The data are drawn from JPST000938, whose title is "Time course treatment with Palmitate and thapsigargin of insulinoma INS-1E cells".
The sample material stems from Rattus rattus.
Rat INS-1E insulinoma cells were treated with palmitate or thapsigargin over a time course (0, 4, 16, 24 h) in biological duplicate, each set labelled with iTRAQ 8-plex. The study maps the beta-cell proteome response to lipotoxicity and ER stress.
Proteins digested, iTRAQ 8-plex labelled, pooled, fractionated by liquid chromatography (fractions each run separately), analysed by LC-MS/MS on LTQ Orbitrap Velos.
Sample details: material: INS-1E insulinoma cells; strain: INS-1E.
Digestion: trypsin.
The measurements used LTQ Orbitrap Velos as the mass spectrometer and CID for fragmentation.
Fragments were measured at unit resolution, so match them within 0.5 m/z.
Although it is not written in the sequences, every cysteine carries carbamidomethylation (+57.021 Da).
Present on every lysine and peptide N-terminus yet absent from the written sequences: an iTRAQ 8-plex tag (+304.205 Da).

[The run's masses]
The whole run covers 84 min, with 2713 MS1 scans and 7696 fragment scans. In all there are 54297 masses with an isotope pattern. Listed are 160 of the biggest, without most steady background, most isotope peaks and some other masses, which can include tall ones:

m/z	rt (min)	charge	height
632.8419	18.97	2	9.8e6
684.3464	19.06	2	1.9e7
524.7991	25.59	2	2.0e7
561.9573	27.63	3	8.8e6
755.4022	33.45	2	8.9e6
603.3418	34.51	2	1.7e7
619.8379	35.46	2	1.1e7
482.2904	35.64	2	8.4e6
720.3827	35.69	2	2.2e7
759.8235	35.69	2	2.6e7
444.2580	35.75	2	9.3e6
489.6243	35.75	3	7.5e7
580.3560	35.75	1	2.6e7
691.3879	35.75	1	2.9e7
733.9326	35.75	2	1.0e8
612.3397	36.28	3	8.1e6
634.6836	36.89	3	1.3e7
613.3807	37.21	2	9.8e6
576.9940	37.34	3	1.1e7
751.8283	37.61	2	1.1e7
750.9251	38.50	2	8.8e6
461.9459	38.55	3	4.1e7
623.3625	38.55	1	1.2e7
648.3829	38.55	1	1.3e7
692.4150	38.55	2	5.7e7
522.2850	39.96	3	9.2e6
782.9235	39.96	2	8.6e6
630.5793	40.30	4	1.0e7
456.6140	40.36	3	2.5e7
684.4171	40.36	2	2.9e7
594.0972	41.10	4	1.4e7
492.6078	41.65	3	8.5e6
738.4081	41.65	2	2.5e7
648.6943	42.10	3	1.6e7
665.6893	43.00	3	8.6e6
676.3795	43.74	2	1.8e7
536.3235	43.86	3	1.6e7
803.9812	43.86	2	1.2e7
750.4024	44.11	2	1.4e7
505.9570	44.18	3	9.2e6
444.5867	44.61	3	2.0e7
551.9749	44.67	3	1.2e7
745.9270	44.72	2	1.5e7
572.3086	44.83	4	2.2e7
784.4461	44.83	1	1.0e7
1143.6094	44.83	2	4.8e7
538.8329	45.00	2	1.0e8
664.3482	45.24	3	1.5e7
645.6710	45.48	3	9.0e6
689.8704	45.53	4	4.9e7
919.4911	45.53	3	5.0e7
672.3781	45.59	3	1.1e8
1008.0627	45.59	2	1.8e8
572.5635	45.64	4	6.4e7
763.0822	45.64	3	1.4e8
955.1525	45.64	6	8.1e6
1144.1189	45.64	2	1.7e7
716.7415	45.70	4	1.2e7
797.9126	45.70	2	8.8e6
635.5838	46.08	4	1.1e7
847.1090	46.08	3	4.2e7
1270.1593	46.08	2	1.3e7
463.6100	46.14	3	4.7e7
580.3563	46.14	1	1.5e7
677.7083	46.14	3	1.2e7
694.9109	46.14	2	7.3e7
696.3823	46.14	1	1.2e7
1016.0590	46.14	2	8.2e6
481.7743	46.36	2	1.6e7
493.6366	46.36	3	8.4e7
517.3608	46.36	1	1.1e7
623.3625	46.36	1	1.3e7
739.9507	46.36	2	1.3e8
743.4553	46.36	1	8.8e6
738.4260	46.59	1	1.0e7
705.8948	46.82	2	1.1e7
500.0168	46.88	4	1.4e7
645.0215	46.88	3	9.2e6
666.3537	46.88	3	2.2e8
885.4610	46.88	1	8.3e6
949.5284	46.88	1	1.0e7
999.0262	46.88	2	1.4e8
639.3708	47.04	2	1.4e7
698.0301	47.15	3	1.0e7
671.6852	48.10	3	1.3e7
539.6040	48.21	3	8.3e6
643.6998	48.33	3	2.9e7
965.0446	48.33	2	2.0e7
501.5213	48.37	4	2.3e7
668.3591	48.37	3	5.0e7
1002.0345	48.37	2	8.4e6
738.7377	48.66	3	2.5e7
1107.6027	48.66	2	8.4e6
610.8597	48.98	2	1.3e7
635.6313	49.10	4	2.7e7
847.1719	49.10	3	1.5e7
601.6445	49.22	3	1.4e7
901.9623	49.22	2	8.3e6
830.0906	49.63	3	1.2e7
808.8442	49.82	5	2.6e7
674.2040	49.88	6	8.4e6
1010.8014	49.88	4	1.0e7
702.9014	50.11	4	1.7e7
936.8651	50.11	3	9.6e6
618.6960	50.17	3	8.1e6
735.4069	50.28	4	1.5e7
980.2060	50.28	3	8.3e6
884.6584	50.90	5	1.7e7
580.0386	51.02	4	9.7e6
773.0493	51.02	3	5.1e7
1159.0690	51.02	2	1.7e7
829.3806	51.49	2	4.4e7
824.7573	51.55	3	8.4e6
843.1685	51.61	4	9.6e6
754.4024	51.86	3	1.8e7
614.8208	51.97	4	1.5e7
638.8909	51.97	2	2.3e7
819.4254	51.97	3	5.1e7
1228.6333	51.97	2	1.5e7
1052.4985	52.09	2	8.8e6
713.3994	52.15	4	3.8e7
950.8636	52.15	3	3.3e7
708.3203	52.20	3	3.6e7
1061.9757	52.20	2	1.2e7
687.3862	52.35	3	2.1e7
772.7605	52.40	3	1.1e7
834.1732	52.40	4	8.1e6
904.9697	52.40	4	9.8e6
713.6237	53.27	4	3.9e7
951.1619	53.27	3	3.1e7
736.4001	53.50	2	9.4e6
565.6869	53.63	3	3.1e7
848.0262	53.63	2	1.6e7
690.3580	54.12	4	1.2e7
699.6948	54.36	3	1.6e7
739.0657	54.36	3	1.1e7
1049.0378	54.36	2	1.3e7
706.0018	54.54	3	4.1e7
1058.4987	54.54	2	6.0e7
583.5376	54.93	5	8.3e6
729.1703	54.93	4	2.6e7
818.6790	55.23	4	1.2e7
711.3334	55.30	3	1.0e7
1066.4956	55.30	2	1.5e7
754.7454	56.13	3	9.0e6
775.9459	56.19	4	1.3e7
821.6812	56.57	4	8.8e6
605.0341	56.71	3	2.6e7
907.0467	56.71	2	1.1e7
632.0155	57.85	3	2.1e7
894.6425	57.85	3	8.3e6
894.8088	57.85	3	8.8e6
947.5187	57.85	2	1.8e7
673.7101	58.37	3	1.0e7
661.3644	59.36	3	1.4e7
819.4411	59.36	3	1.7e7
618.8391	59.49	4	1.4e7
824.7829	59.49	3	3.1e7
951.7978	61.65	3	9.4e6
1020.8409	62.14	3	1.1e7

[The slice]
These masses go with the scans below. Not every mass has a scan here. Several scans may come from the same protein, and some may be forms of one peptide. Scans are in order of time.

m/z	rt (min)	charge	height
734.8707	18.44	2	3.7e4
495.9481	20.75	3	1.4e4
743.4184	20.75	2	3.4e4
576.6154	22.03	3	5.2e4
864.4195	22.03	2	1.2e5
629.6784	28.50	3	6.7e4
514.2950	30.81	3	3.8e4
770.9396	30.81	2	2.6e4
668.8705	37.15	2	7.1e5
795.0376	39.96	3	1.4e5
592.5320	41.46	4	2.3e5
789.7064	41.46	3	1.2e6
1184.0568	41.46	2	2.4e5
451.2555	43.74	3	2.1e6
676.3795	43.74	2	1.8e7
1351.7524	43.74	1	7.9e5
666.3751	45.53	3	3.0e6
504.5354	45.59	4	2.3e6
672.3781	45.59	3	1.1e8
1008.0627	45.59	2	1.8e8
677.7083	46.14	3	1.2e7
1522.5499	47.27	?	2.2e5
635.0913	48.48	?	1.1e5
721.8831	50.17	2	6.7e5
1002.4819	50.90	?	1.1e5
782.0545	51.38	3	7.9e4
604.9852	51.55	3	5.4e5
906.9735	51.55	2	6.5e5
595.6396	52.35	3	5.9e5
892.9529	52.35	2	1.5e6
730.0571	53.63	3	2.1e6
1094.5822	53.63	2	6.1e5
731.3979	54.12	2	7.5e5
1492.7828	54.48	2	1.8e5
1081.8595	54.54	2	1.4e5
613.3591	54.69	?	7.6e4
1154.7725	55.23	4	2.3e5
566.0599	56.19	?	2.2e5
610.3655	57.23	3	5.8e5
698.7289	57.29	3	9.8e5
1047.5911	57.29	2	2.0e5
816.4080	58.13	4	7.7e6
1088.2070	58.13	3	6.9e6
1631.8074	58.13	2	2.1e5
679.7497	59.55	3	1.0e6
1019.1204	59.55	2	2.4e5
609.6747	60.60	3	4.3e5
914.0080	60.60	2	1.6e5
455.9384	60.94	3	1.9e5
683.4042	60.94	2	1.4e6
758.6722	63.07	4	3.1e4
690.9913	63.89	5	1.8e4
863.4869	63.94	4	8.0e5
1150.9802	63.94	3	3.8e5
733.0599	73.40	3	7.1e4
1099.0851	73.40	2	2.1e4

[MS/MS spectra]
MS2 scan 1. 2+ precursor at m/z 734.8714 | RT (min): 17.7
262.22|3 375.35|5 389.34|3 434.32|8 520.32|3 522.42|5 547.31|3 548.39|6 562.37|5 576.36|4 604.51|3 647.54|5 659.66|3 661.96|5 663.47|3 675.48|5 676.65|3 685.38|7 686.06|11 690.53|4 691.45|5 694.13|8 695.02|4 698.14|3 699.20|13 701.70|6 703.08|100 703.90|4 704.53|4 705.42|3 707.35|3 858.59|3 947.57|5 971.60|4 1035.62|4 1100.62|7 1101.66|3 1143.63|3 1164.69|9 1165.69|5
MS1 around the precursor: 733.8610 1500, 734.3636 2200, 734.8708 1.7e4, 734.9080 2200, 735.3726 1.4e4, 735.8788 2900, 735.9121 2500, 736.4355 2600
Potential peptides:
#1 EIQQQM(ox)ESR (0.45)
Peaks accounted for:
  262.22 y2
  434.32 b1
  520.32 y4-H2O
  547.31 b2
  647.54 a3
  675.48 b3
  1035.62 y8

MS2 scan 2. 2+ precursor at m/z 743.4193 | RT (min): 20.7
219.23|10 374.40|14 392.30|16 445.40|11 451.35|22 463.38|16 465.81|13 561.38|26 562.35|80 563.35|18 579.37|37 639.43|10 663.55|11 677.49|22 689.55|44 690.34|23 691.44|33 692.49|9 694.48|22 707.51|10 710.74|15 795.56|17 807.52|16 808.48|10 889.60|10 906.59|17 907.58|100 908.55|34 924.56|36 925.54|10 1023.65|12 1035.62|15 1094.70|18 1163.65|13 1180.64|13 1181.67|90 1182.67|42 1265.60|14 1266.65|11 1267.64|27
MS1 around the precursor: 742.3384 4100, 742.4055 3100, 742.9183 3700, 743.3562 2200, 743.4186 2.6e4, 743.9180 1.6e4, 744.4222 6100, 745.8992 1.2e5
Potential peptides:
#1 SAVETDQK (0.99)
Peaks accounted for:
  392.30 b1
  445.40 b2-H2O
  451.35 y1
  463.38 b2
  561.38 y2-H2O
  562.35 b3
  563.35 b3 M+1
  579.37 y2
  677.49 y3-NH3
  691.44 b4
  692.49 b4 M+1
  694.48 y3
  795.56 y4
  889.60 b6-H2O
  906.59 y5-H2O
  907.58 b6
  908.55 b6 M+1
  924.56 y5
  925.54 y5 M+1
  1023.65 y6
  1035.62 b7
  1094.70 y7

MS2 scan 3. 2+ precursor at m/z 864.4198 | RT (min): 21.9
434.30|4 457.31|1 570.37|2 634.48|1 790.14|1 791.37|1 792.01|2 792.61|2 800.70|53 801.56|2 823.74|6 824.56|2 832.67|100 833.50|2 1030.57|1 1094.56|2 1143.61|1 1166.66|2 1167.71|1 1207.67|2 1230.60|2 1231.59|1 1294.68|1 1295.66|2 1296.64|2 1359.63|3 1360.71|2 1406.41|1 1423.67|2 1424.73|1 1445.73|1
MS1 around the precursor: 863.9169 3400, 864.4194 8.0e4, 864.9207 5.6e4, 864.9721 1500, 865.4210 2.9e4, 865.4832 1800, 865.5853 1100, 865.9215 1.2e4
Potential peptides:
#1 EM(ox)QQQELAQM(ox)R (0.90)
Peaks accounted for:
  434.30 b1
  1094.56 b6

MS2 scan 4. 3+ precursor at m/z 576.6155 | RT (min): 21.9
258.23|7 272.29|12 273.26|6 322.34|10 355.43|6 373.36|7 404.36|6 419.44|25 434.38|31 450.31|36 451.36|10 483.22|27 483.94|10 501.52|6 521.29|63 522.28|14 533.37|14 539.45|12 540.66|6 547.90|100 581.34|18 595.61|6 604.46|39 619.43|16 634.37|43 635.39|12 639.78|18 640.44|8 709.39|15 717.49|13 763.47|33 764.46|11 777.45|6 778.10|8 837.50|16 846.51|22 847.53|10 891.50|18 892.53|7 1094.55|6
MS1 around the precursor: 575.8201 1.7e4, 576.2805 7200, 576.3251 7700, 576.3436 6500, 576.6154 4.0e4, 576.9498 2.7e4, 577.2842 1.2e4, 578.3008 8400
Potential peptides:
#1 EM(ox)QQQELAQM(ox)R (0.99)
Peaks accounted for:
  322.34 y2
  355.43 b3(2+)
  373.36 y6-H2O(2+)
  419.44 b4(2+)
  434.38 b1
  450.31 y3
  451.36 y3 M+1
  483.22 b5(2+)
  501.52 y8-H2O(2+)
  521.29 y4
  522.28 y4 M+1
  547.90 b6(2+)
  581.34 b2
  604.46 b7(2+)
  634.37 y5
  635.39 y5 M+1
  639.78 b8(2+)
  709.39 b3
  763.47 y6
  764.46 y6 M+1
  777.45 b10(2+)
  837.50 b4
  891.50 y7
  892.53 y7 M+1
  1094.55 b6

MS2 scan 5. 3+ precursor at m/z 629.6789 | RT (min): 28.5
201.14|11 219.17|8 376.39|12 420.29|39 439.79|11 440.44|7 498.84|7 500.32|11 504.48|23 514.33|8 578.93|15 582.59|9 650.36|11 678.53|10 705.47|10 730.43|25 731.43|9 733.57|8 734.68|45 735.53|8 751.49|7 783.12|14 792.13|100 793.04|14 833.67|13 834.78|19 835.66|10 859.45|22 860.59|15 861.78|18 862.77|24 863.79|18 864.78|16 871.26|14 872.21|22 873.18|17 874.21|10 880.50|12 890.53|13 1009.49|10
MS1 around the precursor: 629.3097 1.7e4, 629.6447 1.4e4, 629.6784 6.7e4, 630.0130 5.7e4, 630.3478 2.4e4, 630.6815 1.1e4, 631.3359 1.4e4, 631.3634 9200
Potential peptides:
#1 N(deam)TETEESLAKR (0.98)
Peaks accounted for:
  420.29 b1
  439.79 y5(2+)
  504.48 y6(2+)
  650.36 b3
  678.53 y3
  734.68 y10(2+)
  751.49 b4
  880.50 b5
  1009.49 b6

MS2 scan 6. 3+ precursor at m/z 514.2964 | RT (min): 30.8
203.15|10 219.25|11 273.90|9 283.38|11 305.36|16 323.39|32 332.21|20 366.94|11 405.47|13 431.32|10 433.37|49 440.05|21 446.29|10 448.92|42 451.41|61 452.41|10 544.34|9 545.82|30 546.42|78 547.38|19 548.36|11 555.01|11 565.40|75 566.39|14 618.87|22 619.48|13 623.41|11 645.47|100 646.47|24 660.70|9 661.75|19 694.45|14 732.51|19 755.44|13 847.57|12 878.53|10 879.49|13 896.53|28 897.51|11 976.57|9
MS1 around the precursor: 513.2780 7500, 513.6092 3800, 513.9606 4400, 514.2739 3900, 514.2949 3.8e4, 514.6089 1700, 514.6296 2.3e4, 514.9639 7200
Potential peptides:
#1 QLVSDENK (0.99)
Peaks accounted for:
  273.90 b2(2+)
  283.38 y2(2+)
  323.39 b3(2+)
  366.94 b4(2+)
  405.47 y4(2+)
  433.37 b1
  448.92 y5(2+)
  451.41 y1
  452.41 y1 M+1
  545.82 b7(2+)
  546.42 b2
  555.01 y7(2+)
  565.40 y2
  566.39 y2 M+1
  645.47 b3
  646.47 b3 M+1
  694.45 y3
  732.51 b4
  847.57 b5
  878.53 y5-H2O
  879.49 y5-NH3
  896.53 y5
  897.51 y5 M+1
  976.57 b6

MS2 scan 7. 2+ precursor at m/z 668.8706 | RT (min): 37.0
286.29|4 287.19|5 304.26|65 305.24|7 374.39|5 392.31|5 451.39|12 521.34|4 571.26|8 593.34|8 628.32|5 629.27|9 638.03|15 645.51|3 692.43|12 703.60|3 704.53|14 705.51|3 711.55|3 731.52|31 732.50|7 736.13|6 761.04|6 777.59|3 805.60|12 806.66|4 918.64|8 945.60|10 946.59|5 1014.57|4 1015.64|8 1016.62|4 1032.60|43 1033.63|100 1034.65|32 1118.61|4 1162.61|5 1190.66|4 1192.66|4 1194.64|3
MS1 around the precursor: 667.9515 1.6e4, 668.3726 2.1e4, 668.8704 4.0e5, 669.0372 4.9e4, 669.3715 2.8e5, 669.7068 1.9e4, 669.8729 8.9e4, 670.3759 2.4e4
Potential peptides:
#1 SSNVLLDER (0.99)
Peaks accounted for:
  286.29 y2-H2O
  287.19 y2-NH3
  304.26 y2
  392.31 b1
  451.39 a2
  593.34 b3
  628.32 y5-NH3
  645.51 y5
  692.43 b4
  777.59 a5
  805.60 b5
  806.66 b5 M+1
  918.64 b6
  945.60 y8
  946.59 y8 M+1
  1015.64 b7-H2O
  1033.63 b7
  1034.65 b7 M+1
  1162.61 b8

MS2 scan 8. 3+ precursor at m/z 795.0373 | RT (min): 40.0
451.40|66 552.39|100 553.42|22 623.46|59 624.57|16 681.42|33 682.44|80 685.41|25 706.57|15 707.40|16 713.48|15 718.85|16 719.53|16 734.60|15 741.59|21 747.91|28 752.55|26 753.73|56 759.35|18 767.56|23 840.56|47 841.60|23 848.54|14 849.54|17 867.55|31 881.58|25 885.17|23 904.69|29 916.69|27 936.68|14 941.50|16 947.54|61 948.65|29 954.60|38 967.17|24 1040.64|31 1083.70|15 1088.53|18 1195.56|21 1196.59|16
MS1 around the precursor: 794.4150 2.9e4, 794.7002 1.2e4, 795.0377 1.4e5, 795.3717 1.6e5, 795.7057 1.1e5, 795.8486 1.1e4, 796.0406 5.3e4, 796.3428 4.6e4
Potential peptides:
#1 CYGFVTM(diox)SM(ox)SDEATK (0.80)
Peaks accounted for:
  451.40 y1
  552.39 y2
  553.42 y2 M+1
  623.46 y3
  624.57 y3 M+1
  685.41 b3
  706.57 b9-H2O(2+)
  734.60 y4-H2O
  752.55 y4
  767.56 y11-H2O(2+)
  849.54 y5-H2O
  867.55 y5
  916.69 b13(2+)
  954.60 y6
  967.17 b14(2+)
  1195.56 b7
  1196.59 b7 M+1

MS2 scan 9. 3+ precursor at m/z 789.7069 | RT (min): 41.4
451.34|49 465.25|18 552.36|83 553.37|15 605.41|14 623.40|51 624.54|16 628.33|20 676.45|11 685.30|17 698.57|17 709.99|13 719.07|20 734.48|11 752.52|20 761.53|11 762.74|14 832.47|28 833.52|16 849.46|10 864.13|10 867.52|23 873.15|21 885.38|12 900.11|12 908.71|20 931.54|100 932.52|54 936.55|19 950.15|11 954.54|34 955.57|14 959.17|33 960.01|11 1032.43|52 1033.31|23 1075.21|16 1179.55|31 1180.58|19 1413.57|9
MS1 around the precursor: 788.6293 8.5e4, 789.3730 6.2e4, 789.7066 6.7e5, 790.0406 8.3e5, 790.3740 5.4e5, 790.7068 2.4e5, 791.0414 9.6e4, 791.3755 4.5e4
Potential peptides:
#1 CYGFVTM(ox)SM(ox)SDEATK (0.99)
Peaks accounted for:
  451.34 y1
  465.25 b1
  552.36 y2
  553.37 y2 M+1
  605.41 y3-H2O
  623.40 y3
  624.54 y3 M+1
  628.33 b2
  685.30 b3
  698.57 b9-H2O(2+)
  709.99 y10-H2O(2+)
  719.07 y10(2+)
  734.48 y4-H2O
  752.52 y4
  832.47 b4
  833.52 b4 M+1
  849.46 y5-H2O
  864.13 b12-H2O(2+)
  867.52 y5
  873.15 b12(2+)
  908.71 b13(2+)
  931.54 b5
  932.52 b5 M+1
  936.55 y6-H2O
  950.15 b14-H2O(2+)
  954.54 y6
  955.57 y6 M+1
  959.17 b14(2+)
  1032.43 b6
  1033.31 b6 M+1
  1179.55 b7
  1180.58 b7 M+1
  1413.57 b9

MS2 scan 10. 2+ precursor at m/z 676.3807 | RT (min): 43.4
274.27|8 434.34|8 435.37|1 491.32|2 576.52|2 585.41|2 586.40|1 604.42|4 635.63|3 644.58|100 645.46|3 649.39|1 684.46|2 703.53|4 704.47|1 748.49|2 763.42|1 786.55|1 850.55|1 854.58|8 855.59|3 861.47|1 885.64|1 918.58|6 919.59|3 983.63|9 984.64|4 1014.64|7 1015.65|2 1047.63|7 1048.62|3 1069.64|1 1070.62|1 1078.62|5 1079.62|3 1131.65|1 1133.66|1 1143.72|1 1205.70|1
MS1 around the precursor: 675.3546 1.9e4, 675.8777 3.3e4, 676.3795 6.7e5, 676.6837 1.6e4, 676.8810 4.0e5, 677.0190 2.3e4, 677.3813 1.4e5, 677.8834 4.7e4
Potential peptides:
#1 EGLVM(ox)VEVR (0.99)
Peaks accounted for:
  274.27 y2
  434.34 b1
  435.37 b1 M+1
  491.32 b2
  604.42 b3
  703.53 b4
  704.47 b4 M+1
  850.55 b5
  918.58 y8
  919.59 y8 M+1
  1078.62 b7
  1079.62 b7 M+1

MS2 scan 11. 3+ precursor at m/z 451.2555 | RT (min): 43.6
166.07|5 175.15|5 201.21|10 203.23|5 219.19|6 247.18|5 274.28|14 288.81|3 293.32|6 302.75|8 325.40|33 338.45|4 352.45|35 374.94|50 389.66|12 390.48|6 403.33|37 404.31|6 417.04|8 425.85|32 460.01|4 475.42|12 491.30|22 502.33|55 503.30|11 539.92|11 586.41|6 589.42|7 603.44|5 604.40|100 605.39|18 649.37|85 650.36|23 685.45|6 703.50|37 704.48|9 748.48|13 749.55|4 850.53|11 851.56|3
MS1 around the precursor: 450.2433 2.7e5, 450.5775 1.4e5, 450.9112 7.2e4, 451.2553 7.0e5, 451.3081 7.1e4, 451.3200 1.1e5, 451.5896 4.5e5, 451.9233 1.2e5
The same neutral mass as scan 10, at another charge and at about the same time. Recurring here: that scan's b2, b3, b4, b5 and y2.
Potential peptides:
#1 EGLVM(ox)VEVR (0.99)
Peaks accounted for:
  175.15 y1
  274.28 y2
  302.75 b3(2+)
  325.40 y5(2+)
  352.45 b4(2+)
  374.94 y6(2+)
  403.33 y3
  404.31 y3 M+1
  425.85 b5(2+)
  460.01 y8(2+)
  475.42 b6(2+)
  491.30 b2
  502.33 y4
  503.30 y4 M+1
  539.92 b7(2+)
  586.41 b3-H2O
  589.42 b8(2+)
  604.40 b3
  605.39 b3 M+1
  649.37 y5
  650.36 y5 M+1
  685.45 b4-H2O
  703.50 b4
  704.48 b4 M+1
  748.48 y6
  749.55 y6 M+1
  850.53 b5
  851.56 b5 M+1

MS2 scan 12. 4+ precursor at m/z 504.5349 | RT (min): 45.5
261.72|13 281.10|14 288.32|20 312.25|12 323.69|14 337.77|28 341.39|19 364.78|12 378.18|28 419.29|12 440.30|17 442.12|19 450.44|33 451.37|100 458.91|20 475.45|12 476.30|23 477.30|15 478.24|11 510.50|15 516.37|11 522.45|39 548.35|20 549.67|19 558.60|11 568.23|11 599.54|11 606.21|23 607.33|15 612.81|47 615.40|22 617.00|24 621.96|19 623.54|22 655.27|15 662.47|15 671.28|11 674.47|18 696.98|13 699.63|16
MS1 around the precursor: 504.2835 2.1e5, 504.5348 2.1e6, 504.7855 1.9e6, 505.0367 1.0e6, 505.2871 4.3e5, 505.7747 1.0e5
Potential peptides:
#1 GNPTVEVDLYTAK (0.99)
Peaks accounted for:
  450.44 y5(2+)
  451.37 y1
  476.30 b2
  522.45 y2
  615.40 b9(2+)
  621.96 y8(2+)
  623.54 y3
  674.47 b4
  696.98 b10(2+)

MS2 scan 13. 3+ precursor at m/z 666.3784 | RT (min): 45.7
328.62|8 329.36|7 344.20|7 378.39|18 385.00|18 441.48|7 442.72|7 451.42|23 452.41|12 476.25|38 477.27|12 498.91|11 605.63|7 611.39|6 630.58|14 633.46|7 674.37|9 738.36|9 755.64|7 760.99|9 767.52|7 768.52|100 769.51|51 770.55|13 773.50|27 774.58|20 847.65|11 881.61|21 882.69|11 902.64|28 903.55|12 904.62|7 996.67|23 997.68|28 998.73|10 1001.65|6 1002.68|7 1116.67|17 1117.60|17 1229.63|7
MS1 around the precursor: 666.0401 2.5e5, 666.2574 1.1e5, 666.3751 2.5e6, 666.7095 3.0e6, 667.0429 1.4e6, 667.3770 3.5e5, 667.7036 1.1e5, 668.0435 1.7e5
Relative to scan 12, the neutral mass is about 18.00 Da lighter. Recurring here: scan 12's b2, b4 and y1. Moved by the same mass, divided by the ion's charge: scan 12's y3 to 605.63, y5(2+) to 441.48.
Potential peptides:
#1 GNPTVEVDLYT(-h2o)AK (0.90)
Peaks accounted for:
  385.00 y4(2+)
  441.48 y5(2+)
  451.42 y1
  476.25 b2
  477.27 b2 M+1
  498.91 y6(2+)
  605.63 y3
  674.37 b4
  738.36 b11(2+)
  755.64 b5-H2O
  768.52 y4
  769.51 y4 M+1
  773.50 b5
  881.61 y5
  882.69 y5 M+1
  902.64 b6
  903.55 b6 M+1
  996.67 y6
  1001.65 b7
  1116.67 b8
  1229.63 b9

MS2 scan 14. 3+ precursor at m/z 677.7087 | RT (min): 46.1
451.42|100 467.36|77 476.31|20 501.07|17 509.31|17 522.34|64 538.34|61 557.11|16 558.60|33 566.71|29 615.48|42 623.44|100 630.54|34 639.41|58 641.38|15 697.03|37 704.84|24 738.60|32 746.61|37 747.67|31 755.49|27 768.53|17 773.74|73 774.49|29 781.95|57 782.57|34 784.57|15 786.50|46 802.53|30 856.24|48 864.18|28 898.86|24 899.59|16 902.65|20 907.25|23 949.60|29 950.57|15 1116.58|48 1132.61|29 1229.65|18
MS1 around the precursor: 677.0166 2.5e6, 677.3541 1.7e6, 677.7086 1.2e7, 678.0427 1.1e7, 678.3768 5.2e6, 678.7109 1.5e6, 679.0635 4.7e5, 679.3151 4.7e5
Potential peptides: no peptide assigned

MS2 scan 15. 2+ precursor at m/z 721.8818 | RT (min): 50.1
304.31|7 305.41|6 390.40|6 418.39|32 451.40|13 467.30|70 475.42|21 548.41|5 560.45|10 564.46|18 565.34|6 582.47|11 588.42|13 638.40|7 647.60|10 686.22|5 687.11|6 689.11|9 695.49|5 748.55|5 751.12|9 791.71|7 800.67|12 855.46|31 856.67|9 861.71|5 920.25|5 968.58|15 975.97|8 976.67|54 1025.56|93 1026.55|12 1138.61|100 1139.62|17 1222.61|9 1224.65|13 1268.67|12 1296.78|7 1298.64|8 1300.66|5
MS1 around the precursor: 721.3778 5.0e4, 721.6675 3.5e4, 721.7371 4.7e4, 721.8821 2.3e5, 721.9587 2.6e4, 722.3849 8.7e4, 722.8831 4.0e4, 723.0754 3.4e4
Potential peptides:
#1 LGICLDYER (0.99)
Peaks accounted for:
  304.31 y2
  390.40 a1
  418.39 b1
  467.30 y3
  475.42 b2
  560.45 a3
  582.47 y4
  588.42 b3
  695.49 y5
  748.55 b4
  855.46 y6
  861.71 b5
  968.58 y7
  976.67 b6
  1025.56 y8
  1026.55 y8 M+1
  1268.67 b8

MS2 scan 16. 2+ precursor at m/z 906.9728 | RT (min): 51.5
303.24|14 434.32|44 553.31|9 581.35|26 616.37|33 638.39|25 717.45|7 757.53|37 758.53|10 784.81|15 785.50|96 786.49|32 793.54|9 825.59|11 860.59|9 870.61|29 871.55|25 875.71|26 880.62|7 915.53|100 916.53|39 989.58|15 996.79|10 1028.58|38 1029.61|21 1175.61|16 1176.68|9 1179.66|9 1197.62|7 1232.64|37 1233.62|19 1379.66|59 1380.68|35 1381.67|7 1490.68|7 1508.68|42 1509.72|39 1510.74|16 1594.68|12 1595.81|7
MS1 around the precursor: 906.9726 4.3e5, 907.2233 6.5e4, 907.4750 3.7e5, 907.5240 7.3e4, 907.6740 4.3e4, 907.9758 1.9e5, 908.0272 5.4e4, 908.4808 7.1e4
Potential peptides:
#1 EFGFLPTTPSEQR (0.99)
Peaks accounted for:
  303.24 y2
  434.32 b1
  553.31 a2
  581.35 b2
  616.37 y5
  638.39 b3
  717.45 y6
  757.53 a4
  785.50 b4
  786.49 b4 M+1
  870.61 a5
  880.62 b5-H2O
  915.53 y8
  916.53 y8 M+1
  1028.58 y9
  1029.61 y9 M+1
  1175.61 y10
  1176.68 y10 M+1
  1179.66 b8-H2O
  1197.62 b8
  1232.64 y11
  1233.62 y11 M+1
  1379.66 y12
  1380.68 y12 M+1

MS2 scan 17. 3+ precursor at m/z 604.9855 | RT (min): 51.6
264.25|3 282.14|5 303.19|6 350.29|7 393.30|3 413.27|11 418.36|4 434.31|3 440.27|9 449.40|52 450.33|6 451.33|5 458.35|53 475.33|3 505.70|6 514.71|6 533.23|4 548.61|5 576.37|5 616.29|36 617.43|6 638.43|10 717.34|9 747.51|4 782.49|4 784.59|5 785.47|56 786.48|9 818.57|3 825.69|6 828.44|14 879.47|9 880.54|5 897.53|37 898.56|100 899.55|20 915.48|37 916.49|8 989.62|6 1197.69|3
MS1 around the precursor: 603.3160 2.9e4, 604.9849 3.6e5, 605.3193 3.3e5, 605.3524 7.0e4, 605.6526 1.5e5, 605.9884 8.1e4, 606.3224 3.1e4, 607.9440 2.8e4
The same neutral mass as scan 16, in a different charge state and at about the same time. The peaks in common include that scan's b1, b3, b4, b8, y2, y5, y6 and y8.
Potential peptides:
#1 EFGFLPTTPSEQR (0.99)
Peaks accounted for:
  303.19 y2
  350.29 y6-H2O(2+)
  434.31 b1
  449.40 y8-H2O(2+)
  458.35 y8(2+)
  514.71 y9(2+)
  616.29 y5
  617.43 y5 M+1
  638.43 b3
  717.34 y6
  785.47 b4
  786.48 b4 M+1
  818.57 y7
  898.56 b5
  899.55 b5 M+1
  915.48 y8
  916.49 y8 M+1
  1197.69 b8

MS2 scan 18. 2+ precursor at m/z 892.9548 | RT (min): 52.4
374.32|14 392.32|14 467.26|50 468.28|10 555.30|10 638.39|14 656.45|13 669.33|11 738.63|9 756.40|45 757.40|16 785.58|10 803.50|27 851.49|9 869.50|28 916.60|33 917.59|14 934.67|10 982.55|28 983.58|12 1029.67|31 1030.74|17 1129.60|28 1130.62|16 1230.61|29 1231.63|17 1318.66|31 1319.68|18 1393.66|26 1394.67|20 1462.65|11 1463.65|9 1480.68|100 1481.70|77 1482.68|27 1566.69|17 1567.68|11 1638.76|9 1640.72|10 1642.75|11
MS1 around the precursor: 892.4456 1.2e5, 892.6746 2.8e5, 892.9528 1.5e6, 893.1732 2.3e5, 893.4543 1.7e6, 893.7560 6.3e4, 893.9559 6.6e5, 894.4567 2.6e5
Potential peptides:
#1 SYTFLISSDYER (0.99)
Peaks accounted for:
  392.32 b1
  467.26 y3
  468.28 y3 M+1
  555.30 b2
  638.39 b3-H2O
  656.45 b3
  669.33 y5
  756.40 y6
  757.40 y6 M+1
  785.58 b4-H2O
  803.50 b4
  851.49 y7-H2O
  869.50 y7
  916.60 b5
  917.59 b5 M+1
  982.55 y8
  983.58 y8 M+1
  1029.67 b6
  1030.74 b6 M+1
  1129.60 y9
  1130.62 y9 M+1
  1230.61 y10
  1231.63 y10 M+1
  1318.66 b9
  1319.68 b9 M+1
  1393.66 y11
  1394.67 y11 M+1

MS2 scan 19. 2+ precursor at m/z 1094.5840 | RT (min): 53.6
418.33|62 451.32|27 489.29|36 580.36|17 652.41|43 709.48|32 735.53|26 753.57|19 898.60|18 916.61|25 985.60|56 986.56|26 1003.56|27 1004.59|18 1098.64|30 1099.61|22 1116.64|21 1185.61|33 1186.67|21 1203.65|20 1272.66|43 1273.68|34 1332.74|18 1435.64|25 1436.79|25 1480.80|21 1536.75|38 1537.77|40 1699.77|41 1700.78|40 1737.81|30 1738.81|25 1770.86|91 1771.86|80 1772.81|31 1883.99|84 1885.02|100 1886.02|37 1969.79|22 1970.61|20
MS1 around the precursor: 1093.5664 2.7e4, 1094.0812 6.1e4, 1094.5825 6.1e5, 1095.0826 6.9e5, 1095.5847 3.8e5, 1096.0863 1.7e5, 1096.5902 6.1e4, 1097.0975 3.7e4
Potential peptides:
#1 IAYTYSISFEEEK (0.99)
Peaks accounted for:
  418.33 b1
  451.32 y1
  489.29 b2
  580.36 y2
  652.41 b3
  709.48 y3
  735.53 b4-H2O
  753.57 b4
  898.60 b5-H2O
  916.61 b5
  985.60 y5
  986.56 y5 M+1
  1003.56 b6
  1004.59 b6 M+1
  1098.64 b7-H2O
  1099.61 b7-H2O M+1
  1116.64 b7
  1185.61 y7
  1186.67 y7 M+1
  1203.65 b8
  1272.66 y8
  1273.68 y8 M+1
  1332.74 b9-H2O
  1435.64 y9
  1436.79 y9 M+1
  1536.75 y10
  1537.77 y10 M+1
  1699.77 y11
  1700.78 y11 M+1
  1737.81 b12
  1738.81 b12 M+1
  1770.86 y12
  1771.86 y12 M+1

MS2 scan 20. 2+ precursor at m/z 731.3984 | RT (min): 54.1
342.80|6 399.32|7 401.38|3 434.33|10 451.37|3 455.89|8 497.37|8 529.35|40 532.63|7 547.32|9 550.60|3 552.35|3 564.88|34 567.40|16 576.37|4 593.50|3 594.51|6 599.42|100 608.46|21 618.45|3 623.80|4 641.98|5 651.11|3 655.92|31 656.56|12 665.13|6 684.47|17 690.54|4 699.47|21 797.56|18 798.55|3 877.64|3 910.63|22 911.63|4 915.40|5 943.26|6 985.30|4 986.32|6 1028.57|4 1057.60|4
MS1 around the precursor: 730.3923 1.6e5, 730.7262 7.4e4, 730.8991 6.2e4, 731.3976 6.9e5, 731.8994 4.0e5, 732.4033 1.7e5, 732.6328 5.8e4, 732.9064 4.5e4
Potential peptides:
#1 ELHLLM(ox)ASLD (0.99)
Peaks accounted for:
  434.33 b1
  455.89 b5(2+)
  529.35 b2-H2O or b6(2+)
  547.32 b2
  552.35 y5
  564.88 b7(2+)
  599.42 b8-H2O(2+)
  608.46 b8(2+)
  655.92 b9-H2O(2+)
  656.56 a3
  684.47 b3
  797.56 b4
  798.55 b4 M+1
  910.63 b5
  911.63 b5 M+1
  1028.57 y9
  1057.60 b6

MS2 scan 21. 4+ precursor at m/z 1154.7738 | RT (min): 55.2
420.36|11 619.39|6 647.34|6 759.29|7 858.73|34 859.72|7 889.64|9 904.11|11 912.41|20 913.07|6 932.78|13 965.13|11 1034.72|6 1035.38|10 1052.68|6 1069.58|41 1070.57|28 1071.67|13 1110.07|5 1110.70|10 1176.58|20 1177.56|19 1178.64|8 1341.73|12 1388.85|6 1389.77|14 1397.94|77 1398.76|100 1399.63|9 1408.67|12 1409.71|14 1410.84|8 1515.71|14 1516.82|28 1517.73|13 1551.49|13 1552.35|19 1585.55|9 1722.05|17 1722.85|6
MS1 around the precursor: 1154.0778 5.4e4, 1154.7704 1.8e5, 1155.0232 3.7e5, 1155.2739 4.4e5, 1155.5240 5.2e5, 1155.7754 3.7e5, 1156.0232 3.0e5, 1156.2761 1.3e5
Potential peptides: no confident match

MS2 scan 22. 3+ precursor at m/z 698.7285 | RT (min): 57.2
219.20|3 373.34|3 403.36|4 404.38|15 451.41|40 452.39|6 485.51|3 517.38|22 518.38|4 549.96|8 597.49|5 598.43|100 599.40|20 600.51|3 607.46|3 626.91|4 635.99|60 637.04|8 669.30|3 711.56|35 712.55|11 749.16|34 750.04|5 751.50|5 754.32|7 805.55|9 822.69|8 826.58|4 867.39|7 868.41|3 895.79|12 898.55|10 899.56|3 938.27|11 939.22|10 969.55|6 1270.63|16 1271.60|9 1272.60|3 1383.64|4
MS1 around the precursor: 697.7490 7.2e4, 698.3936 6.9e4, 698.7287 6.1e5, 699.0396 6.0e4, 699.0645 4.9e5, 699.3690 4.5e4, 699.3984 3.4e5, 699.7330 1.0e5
Potential peptides:
#1 VIYAM(ox)AEDGLLFK (0.99)
Peaks accounted for:
  404.38 b1
  451.41 y1
  452.39 y1 M+1
  485.51 b6(2+)
  517.38 b2
  518.38 b2 M+1
  549.96 b7(2+)
  598.43 y2
  599.40 y2 M+1
  607.46 b8(2+)
  626.91 b9-H2O(2+)
  635.99 b9(2+)
  711.56 y3
  712.55 y3 M+1
  749.16 b11(2+)
  751.50 b4
  822.69 b12(2+)
  898.55 b5
  899.56 b5 M+1
  969.55 b6
  1270.63 b9
  1271.60 b9 M+1
  1383.64 b10

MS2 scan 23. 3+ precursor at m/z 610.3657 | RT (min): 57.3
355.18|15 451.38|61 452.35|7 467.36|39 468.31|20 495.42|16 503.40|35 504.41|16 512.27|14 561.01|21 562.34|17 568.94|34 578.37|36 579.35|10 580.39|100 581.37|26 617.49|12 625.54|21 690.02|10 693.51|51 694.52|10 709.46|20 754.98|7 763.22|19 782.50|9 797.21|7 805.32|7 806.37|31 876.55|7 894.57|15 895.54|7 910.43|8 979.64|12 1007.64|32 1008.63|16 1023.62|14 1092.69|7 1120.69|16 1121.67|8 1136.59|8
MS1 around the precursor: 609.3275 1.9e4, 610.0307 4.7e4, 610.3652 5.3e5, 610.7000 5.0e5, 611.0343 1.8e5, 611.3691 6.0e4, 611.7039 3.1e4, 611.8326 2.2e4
Potential peptides:
#1 ECVLIFAQIK (0.60)
#2 FAMAQGLIELK (0.10)
#3 ECVLIFAIQK (0.05)
Peaks accounted for under the best match:
  451.38 y1
  452.35 y1 M+1
  512.27 y6(2+)
  568.94 y7(2+)
  690.02 b9(2+)
  693.51 b3
  694.52 b3 M+1
  806.37 b4
  910.43 y5
  1023.62 y6
  1136.59 y7

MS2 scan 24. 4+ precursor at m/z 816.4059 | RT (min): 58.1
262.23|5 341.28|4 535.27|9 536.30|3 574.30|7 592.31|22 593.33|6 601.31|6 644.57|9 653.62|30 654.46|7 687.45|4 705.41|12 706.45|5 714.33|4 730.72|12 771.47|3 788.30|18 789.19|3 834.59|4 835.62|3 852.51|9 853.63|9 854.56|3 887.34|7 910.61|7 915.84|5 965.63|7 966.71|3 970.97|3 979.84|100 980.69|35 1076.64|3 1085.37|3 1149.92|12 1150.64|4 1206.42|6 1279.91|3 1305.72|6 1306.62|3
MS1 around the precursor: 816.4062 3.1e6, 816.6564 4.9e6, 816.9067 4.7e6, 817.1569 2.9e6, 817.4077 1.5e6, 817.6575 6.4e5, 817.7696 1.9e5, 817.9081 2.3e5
Potential peptides:
#1 NIFSFYLNRDPTGQPGGELM(ox)LGGTDSR (0.99)
Peaks accounted for:
  262.23 y2
  535.27 y5
  536.30 y5 M+1
  574.30 y6-H2O
  592.31 y6
  593.33 y6 M+1
  644.57 y13-H2O(2+)
  653.62 y13(2+)
  687.45 y7-H2O
  705.41 y7
  706.45 y7 M+1
  730.72 b9(2+)
  788.30 b10(2+)
  852.51 y8
  915.84 b13(2+)
  965.63 y9
  966.71 y9 M+1
  979.84 b14(2+)
  1149.92 b18(2+)
  1206.42 b19(2+)
  1279.91 b20(2+)
  1305.72 y13
  1306.62 y13 M+1

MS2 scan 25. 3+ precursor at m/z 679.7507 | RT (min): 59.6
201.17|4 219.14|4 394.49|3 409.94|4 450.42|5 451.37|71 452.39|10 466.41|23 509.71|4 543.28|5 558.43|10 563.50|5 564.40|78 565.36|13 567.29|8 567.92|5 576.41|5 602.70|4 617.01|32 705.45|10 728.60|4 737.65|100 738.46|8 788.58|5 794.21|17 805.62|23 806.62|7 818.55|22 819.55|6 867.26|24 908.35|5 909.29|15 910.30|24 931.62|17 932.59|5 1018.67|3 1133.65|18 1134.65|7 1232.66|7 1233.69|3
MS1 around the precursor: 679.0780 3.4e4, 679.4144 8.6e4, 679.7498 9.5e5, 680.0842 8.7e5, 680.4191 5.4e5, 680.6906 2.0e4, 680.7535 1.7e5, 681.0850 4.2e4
Potential peptides:
#1 GTIEILSDVQLIK (0.99)
Peaks accounted for:
  451.37 y1
  452.39 y1 M+1
  466.41 b6(2+)
  558.43 b3-H2O or b8-H2O(2+)
  564.40 y2
  565.36 y2 M+1
  567.29 b8(2+)
  576.41 b3
  617.01 b9(2+)
  705.45 b4
  728.60 b11-H2O(2+)
  737.65 b11(2+)
  794.21 b12(2+)
  805.62 y4
  806.62 y4 M+1
  818.55 b5
  819.55 b5 M+1
  931.62 b6
  932.59 b6 M+1
  1018.67 b7
  1133.65 b8
  1134.65 b8 M+1
  1232.66 b9
  1233.69 b9 M+1

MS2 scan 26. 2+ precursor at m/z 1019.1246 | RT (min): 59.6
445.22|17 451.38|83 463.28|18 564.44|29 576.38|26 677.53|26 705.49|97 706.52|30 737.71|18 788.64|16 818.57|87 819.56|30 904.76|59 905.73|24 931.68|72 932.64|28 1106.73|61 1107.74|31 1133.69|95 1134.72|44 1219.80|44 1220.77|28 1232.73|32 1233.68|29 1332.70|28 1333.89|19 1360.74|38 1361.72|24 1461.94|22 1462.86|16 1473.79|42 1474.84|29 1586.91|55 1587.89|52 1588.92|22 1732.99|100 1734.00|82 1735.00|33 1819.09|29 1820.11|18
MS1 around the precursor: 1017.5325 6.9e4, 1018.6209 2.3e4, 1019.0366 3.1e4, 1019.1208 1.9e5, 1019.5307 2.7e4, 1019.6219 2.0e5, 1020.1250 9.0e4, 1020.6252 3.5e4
Same neutral mass as scan 25, at another charge and at about the same time. Shared peaks include that scan's b3, b4, b5, b6, b8, b9, y1 and y2.
Potential peptides:
#1 GTIEILSDVQLIK (0.99)
Peaks accounted for:
  445.22 b2-H2O
  451.38 y1
  463.28 b2
  564.44 y2
  576.38 b3
  677.53 y3
  705.49 b4
  706.52 b4 M+1
  818.57 b5
  819.56 b5 M+1
  904.76 y5
  905.73 y5 M+1
  931.68 b6
  932.64 b6 M+1
  1106.73 y7
  1107.74 y7 M+1
  1133.69 b8
  1134.72 b8 M+1
  1219.80 y8
  1220.77 y8 M+1
  1232.73 b9
  1233.68 b9 M+1
  1332.70 y9 or a10
  1360.74 b10
  1361.72 b10 M+1
  1461.94 y10
  1462.86 y10 M+1
  1473.79 b11
  1474.84 b11 M+1
  1586.91 b12
  1587.89 b12 M+1

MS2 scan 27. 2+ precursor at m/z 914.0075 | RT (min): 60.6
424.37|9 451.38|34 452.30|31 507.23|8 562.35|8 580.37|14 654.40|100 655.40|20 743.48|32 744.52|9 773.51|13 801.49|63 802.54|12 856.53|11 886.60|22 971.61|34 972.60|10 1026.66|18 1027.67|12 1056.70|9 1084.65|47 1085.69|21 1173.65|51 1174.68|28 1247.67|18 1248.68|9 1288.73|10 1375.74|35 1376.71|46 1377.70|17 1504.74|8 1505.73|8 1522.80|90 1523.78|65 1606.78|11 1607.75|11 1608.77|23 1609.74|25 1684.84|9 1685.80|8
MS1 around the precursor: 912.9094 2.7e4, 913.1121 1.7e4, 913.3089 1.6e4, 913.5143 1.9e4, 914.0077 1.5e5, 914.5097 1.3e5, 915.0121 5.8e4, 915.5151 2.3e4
Potential peptides:
#1 FSDFLGLYEK (0.99)
Peaks accounted for:
  424.37 a1
  451.38 y1
  562.35 y2-H2O
  580.37 y2
  654.40 b3
  655.40 b3 M+1
  743.48 y3
  744.52 y3 M+1
  773.51 a4
  801.49 b4
  802.54 b4 M+1
  856.53 y4
  971.61 b6
  972.60 b6 M+1
  1026.66 y6
  1027.67 y6 M+1
  1084.65 b7
  1085.69 b7 M+1
  1173.65 y7
  1174.68 y7 M+1
  1247.67 b8
  1248.68 b8 M+1
  1288.73 y8
  1375.74 y9
  1376.71 b9
  1377.70 b9 M+1

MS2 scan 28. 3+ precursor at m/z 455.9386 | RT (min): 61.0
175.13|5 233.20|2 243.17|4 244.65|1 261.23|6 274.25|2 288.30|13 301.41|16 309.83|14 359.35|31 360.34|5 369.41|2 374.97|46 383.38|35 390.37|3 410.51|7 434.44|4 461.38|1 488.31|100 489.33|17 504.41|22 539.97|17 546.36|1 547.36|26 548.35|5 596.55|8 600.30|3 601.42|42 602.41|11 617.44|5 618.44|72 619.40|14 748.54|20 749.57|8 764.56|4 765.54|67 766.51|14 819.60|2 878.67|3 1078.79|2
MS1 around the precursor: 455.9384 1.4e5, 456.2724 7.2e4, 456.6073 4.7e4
Potential peptides:
#1 ELAFLEALR (0.99)
Peaks accounted for:
  175.13 y1
  274.25 b2(2+)
  288.30 y2
  301.41 y5(2+)
  309.83 b3(2+)
  359.35 y3
  360.34 y3 M+1
  374.97 y6(2+)
  383.38 b4(2+)
  410.51 y7(2+)
  434.44 b1
  488.31 y4
  489.33 y4 M+1
  504.41 b6(2+)
  539.97 b7(2+)
  547.36 b2
  548.35 b2 M+1
  596.55 b8(2+)
  601.42 y5
  602.41 y5 M+1
  618.44 b3
  619.40 b3 M+1
  748.54 y6
  749.57 y6 M+1
  765.54 b4
  766.51 b4 M+1
  819.60 y7
  878.67 b5
  1078.79 b7

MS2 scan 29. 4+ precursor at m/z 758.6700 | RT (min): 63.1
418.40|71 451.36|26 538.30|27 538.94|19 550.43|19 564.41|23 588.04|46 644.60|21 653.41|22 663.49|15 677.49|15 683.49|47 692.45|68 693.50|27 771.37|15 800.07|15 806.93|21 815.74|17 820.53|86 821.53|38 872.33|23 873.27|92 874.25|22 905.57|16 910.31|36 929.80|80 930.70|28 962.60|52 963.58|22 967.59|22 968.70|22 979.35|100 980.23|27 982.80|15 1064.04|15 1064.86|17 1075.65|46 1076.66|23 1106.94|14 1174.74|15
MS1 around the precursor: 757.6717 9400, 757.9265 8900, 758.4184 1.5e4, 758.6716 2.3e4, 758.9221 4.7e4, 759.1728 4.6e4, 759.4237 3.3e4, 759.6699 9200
Potential peptides:
#1 LPFNEGIVLDEKTFQGALEFR (0.99)
Peaks accounted for:
  418.40 b1
  451.36 y3
  564.41 y4
  588.04 b8(2+)
  644.60 b9(2+) or b3-H2O
  653.41 y14(3+)
  692.45 y6
  693.50 y6 M+1
  815.74 y11(2+)
  820.53 y7
  821.53 y7 M+1
  873.27 y12(2+)
  905.57 b5
  929.80 y13(2+)
  962.60 b6
  963.58 b6 M+1
  967.59 y8
  979.35 y14(2+)
  982.80 b12(2+)
  1064.04 y16(2+)
  1075.65 b7
  1076.66 b7 M+1
  1106.94 b14(2+)
  1174.74 b8

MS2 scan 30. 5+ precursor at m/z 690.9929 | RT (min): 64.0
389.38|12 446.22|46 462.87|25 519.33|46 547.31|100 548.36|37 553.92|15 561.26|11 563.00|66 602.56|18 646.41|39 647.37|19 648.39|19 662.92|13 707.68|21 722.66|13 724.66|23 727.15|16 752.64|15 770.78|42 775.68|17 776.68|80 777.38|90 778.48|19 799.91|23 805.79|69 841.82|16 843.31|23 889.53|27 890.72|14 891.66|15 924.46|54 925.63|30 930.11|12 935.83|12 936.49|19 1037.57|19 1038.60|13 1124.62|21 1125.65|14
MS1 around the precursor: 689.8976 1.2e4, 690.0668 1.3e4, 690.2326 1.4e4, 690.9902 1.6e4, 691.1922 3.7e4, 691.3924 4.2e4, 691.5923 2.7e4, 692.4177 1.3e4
Potential peptides:
#1 DVEEFLSPLLGKTPVTQVNEVTGTLR (0.99)
Peaks accounted for:
  389.38 y3 or b4(2+)
  446.22 y4
  462.87 b5(2+)
  519.33 b2
  547.31 y5
  548.36 y5 M+1
  563.00 b7(2+)
  646.41 y6
  647.37 y6 M+1
  707.68 y13(2+)
  776.68 y19(3+)
  777.38 b4
  778.48 b4 M+1
  805.79 y20(3+)
  843.31 y21(3+)
  889.53 y8
  890.72 y8 M+1
  924.46 b5
  925.63 b5 M+1
  1037.57 b6
  1038.60 b6 M+1
  1124.62 b7
  1125.65 b7 M+1

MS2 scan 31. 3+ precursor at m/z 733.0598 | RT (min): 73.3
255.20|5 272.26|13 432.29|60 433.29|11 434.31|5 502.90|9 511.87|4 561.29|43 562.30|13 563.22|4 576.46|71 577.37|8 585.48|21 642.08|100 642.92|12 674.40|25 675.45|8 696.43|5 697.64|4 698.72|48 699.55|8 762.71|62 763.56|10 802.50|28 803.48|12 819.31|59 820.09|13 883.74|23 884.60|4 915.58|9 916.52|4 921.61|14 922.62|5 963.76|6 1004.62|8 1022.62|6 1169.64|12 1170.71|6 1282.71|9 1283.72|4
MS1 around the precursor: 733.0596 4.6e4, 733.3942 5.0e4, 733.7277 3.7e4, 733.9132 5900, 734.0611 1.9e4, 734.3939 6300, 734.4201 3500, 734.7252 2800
Potential peptides:
#1 ETCLITFLLAGIECPR (0.99)
Peaks accounted for:
  255.20 y2-NH3
  272.26 y2
  432.29 y3
  433.29 y3 M+1
  511.87 b6(2+)
  561.29 y4
  562.30 y4 M+1
  585.48 b7(2+)
  642.08 b8(2+)
  674.40 y5
  675.45 y5 M+1
  698.72 b9(2+)
  762.71 b11(2+)
  802.50 y7
  803.48 y7 M+1
  819.31 b12(2+)
  883.74 b13(2+)
  915.58 y8
  916.52 y8 M+1
  921.61 b5
  922.62 b5 M+1
  963.76 b14(2+)
  1004.62 b6-H2O
  1022.62 b6
  1169.64 b7
  1170.71 b7 M+1
  1282.71 b8
  1283.72 b8 M+1

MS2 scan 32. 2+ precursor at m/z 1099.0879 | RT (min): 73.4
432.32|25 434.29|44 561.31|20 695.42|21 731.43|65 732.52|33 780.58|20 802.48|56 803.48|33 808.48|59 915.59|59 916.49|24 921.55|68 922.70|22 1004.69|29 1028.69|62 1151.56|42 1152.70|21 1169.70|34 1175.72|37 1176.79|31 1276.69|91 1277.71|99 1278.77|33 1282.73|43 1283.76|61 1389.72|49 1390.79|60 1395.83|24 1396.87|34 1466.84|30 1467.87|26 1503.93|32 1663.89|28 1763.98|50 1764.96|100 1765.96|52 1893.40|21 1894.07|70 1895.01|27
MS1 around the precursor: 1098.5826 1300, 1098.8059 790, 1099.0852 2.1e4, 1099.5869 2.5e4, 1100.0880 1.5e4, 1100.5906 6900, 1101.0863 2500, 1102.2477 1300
The same neutral mass as scan 31, at another charge and at about the same time. Shared peaks include scan 31's b5, b7, b8, y3, y4, y7 and y8.
Potential peptides:
#1 ETCLITFLLAGIECPR (0.99)
Peaks accounted for:
  432.32 y3
  434.29 b1
  561.31 y4
  695.42 b3
  731.43 y6
  732.52 y6 M+1
  780.58 a4
  802.48 y7
  803.48 y7 M+1
  808.48 b4
  915.59 y8
  916.49 y8 M+1
  921.55 b5
  922.70 b5 M+1
  1004.69 b6-H2O
  1028.69 y9
  1169.70 b7
  1175.72 y10
  1176.79 y10 M+1
  1276.69 y11
  1282.73 b8
  1389.72 y12
  1395.83 b9
  1466.84 b10
  1467.87 b10 M+1
  1763.98 y15

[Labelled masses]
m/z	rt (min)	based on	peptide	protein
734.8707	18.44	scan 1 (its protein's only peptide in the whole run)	EIQQQM(ox)ESR (only a guess)	Kif3b, if the peptide is right (rests on one peptide)
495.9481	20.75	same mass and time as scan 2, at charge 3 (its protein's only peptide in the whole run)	SAVETDQK	Mcm3ap (rests on one peptide)
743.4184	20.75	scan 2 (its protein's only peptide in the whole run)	SAVETDQK	Mcm3ap (rests on one peptide)
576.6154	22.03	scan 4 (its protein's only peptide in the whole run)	EM(ox)QQQELAQM(ox)R	Taf4 (rests on one peptide)
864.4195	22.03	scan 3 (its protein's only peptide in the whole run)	EM(ox)QQQELAQM(ox)R	Taf4 (rests on one peptide)
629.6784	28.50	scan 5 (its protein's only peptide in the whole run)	N(deam)TETEESLAKR	Guk1 (rests on one peptide)
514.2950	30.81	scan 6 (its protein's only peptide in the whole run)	QLVSDENK	Mrpl3 (rests on one peptide)
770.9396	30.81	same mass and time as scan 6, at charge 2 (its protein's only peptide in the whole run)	QLVSDENK	Mrpl3 (rests on one peptide)
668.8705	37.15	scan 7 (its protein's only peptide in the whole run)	SSNVLLDER	Irak1 (rests on one peptide)
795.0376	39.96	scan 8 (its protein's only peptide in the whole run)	CYGFVTM(diox)SM(ox)SDEATK (uncertain)	Safb2, if the peptide is right (rests on one peptide)
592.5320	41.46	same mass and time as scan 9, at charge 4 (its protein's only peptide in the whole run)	CYGFVTM(ox)SM(ox)SDEATK	Safb2 (rests on one peptide)
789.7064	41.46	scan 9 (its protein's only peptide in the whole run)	CYGFVTM(ox)SM(ox)SDEATK	Safb2 (rests on one peptide)
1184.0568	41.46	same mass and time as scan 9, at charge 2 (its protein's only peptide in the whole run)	CYGFVTM(ox)SM(ox)SDEATK	Safb2 (rests on one peptide)
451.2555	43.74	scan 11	EGLVM(ox)VEVR	Snd1
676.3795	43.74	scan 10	EGLVM(ox)VEVR	Snd1
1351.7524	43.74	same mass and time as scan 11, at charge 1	EGLVM(ox)VEVR	Snd1
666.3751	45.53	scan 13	GNPTVEVDLYT(-h2o)AK	Eno1
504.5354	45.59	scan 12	GNPTVEVDLYTAK	Eno1
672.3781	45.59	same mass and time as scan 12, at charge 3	GNPTVEVDLYTAK	Eno1
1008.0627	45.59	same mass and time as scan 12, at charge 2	GNPTVEVDLYTAK	Eno1
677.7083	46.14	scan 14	unlabelled	-
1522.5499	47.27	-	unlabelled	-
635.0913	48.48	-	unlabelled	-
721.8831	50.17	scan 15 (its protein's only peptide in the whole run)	LGICLDYER	Trim46 (rests on one peptide)
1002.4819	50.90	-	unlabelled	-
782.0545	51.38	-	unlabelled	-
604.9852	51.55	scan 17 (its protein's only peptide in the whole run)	EFGFLPTTPSEQR	Stx7 (rests on one peptide)
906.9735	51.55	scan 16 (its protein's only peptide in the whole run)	EFGFLPTTPSEQR	Stx7 (rests on one peptide)
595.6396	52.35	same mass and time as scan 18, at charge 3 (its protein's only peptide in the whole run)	SYTFLISSDYER	Bcr (rests on one peptide)
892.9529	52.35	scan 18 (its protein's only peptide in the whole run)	SYTFLISSDYER	Bcr (rests on one peptide)
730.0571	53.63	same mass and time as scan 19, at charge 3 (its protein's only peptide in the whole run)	IAYTYSISFEEEK	Tm9sf2 (rests on one peptide)
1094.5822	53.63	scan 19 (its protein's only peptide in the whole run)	IAYTYSISFEEEK	Tm9sf2 (rests on one peptide)
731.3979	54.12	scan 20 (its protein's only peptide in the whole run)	ELHLLM(ox)ASLD	Katnb1 (rests on one peptide)
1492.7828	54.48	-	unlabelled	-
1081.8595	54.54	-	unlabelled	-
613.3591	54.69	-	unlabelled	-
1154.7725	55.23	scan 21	unlabelled	-
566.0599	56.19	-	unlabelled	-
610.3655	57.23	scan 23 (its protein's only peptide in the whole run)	ECVLIFAQIK (uncertain)	RCG62717 (A6J5X7), if the peptide is right (rests on one peptide)
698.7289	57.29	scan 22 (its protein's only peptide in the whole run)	VIYAM(ox)AEDGLLFK	Slc7a1 (rests on one peptide)
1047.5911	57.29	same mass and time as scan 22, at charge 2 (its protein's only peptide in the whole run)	VIYAM(ox)AEDGLLFK	Slc7a1 (rests on one peptide)
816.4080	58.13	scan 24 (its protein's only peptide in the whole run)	NIFSFYLNRDPTGQPGGELM(ox)LGGTDSR	Ctsd (rests on one peptide)
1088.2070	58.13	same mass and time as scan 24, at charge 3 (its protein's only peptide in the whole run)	NIFSFYLNRDPTGQPGGELM(ox)LGGTDSR	Ctsd (rests on one peptide)
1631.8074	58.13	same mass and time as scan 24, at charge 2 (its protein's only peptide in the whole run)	NIFSFYLNRDPTGQPGGELM(ox)LGGTDSR	Ctsd (rests on one peptide)
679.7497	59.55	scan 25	GTIEILSDVQLIK	Rplp0
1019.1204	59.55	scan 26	GTIEILSDVQLIK	Rplp0
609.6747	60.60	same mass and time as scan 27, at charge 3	FSDFLGLYEK	Snx1
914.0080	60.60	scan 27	FSDFLGLYEK	Snx1
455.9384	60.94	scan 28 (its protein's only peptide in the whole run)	ELAFLEALR	Pcyt2 (rests on one peptide)
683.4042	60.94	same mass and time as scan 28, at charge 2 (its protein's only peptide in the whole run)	ELAFLEALR	Pcyt2 (rests on one peptide)
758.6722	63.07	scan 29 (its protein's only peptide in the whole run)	LPFNEGIVLDEKTFQGALEFR	Abcb10 (rests on one peptide)
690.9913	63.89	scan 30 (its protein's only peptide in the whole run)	DVEEFLSPLLGKTPVTQVNEVTGTLR	Mrpl49 (rests on one peptide)
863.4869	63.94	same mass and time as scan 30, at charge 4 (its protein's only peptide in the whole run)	DVEEFLSPLLGKTPVTQVNEVTGTLR	Mrpl49 (rests on one peptide)
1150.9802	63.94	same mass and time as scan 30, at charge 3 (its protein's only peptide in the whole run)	DVEEFLSPLLGKTPVTQVNEVTGTLR	Mrpl49 (rests on one peptide)
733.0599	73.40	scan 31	ETCLITFLLAGIECPR	Snd1
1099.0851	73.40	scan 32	ETCLITFLLAGIECPR	Snd1

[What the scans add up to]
- Scans 10, 11, 31 and 32: 2 peptides of Staphylococcal nuclease domain-containing protein 1 (Snd1, Q66X93, Rattus norvegicus). These scans cover residues 546-561 and 857-865 of its 909 residues.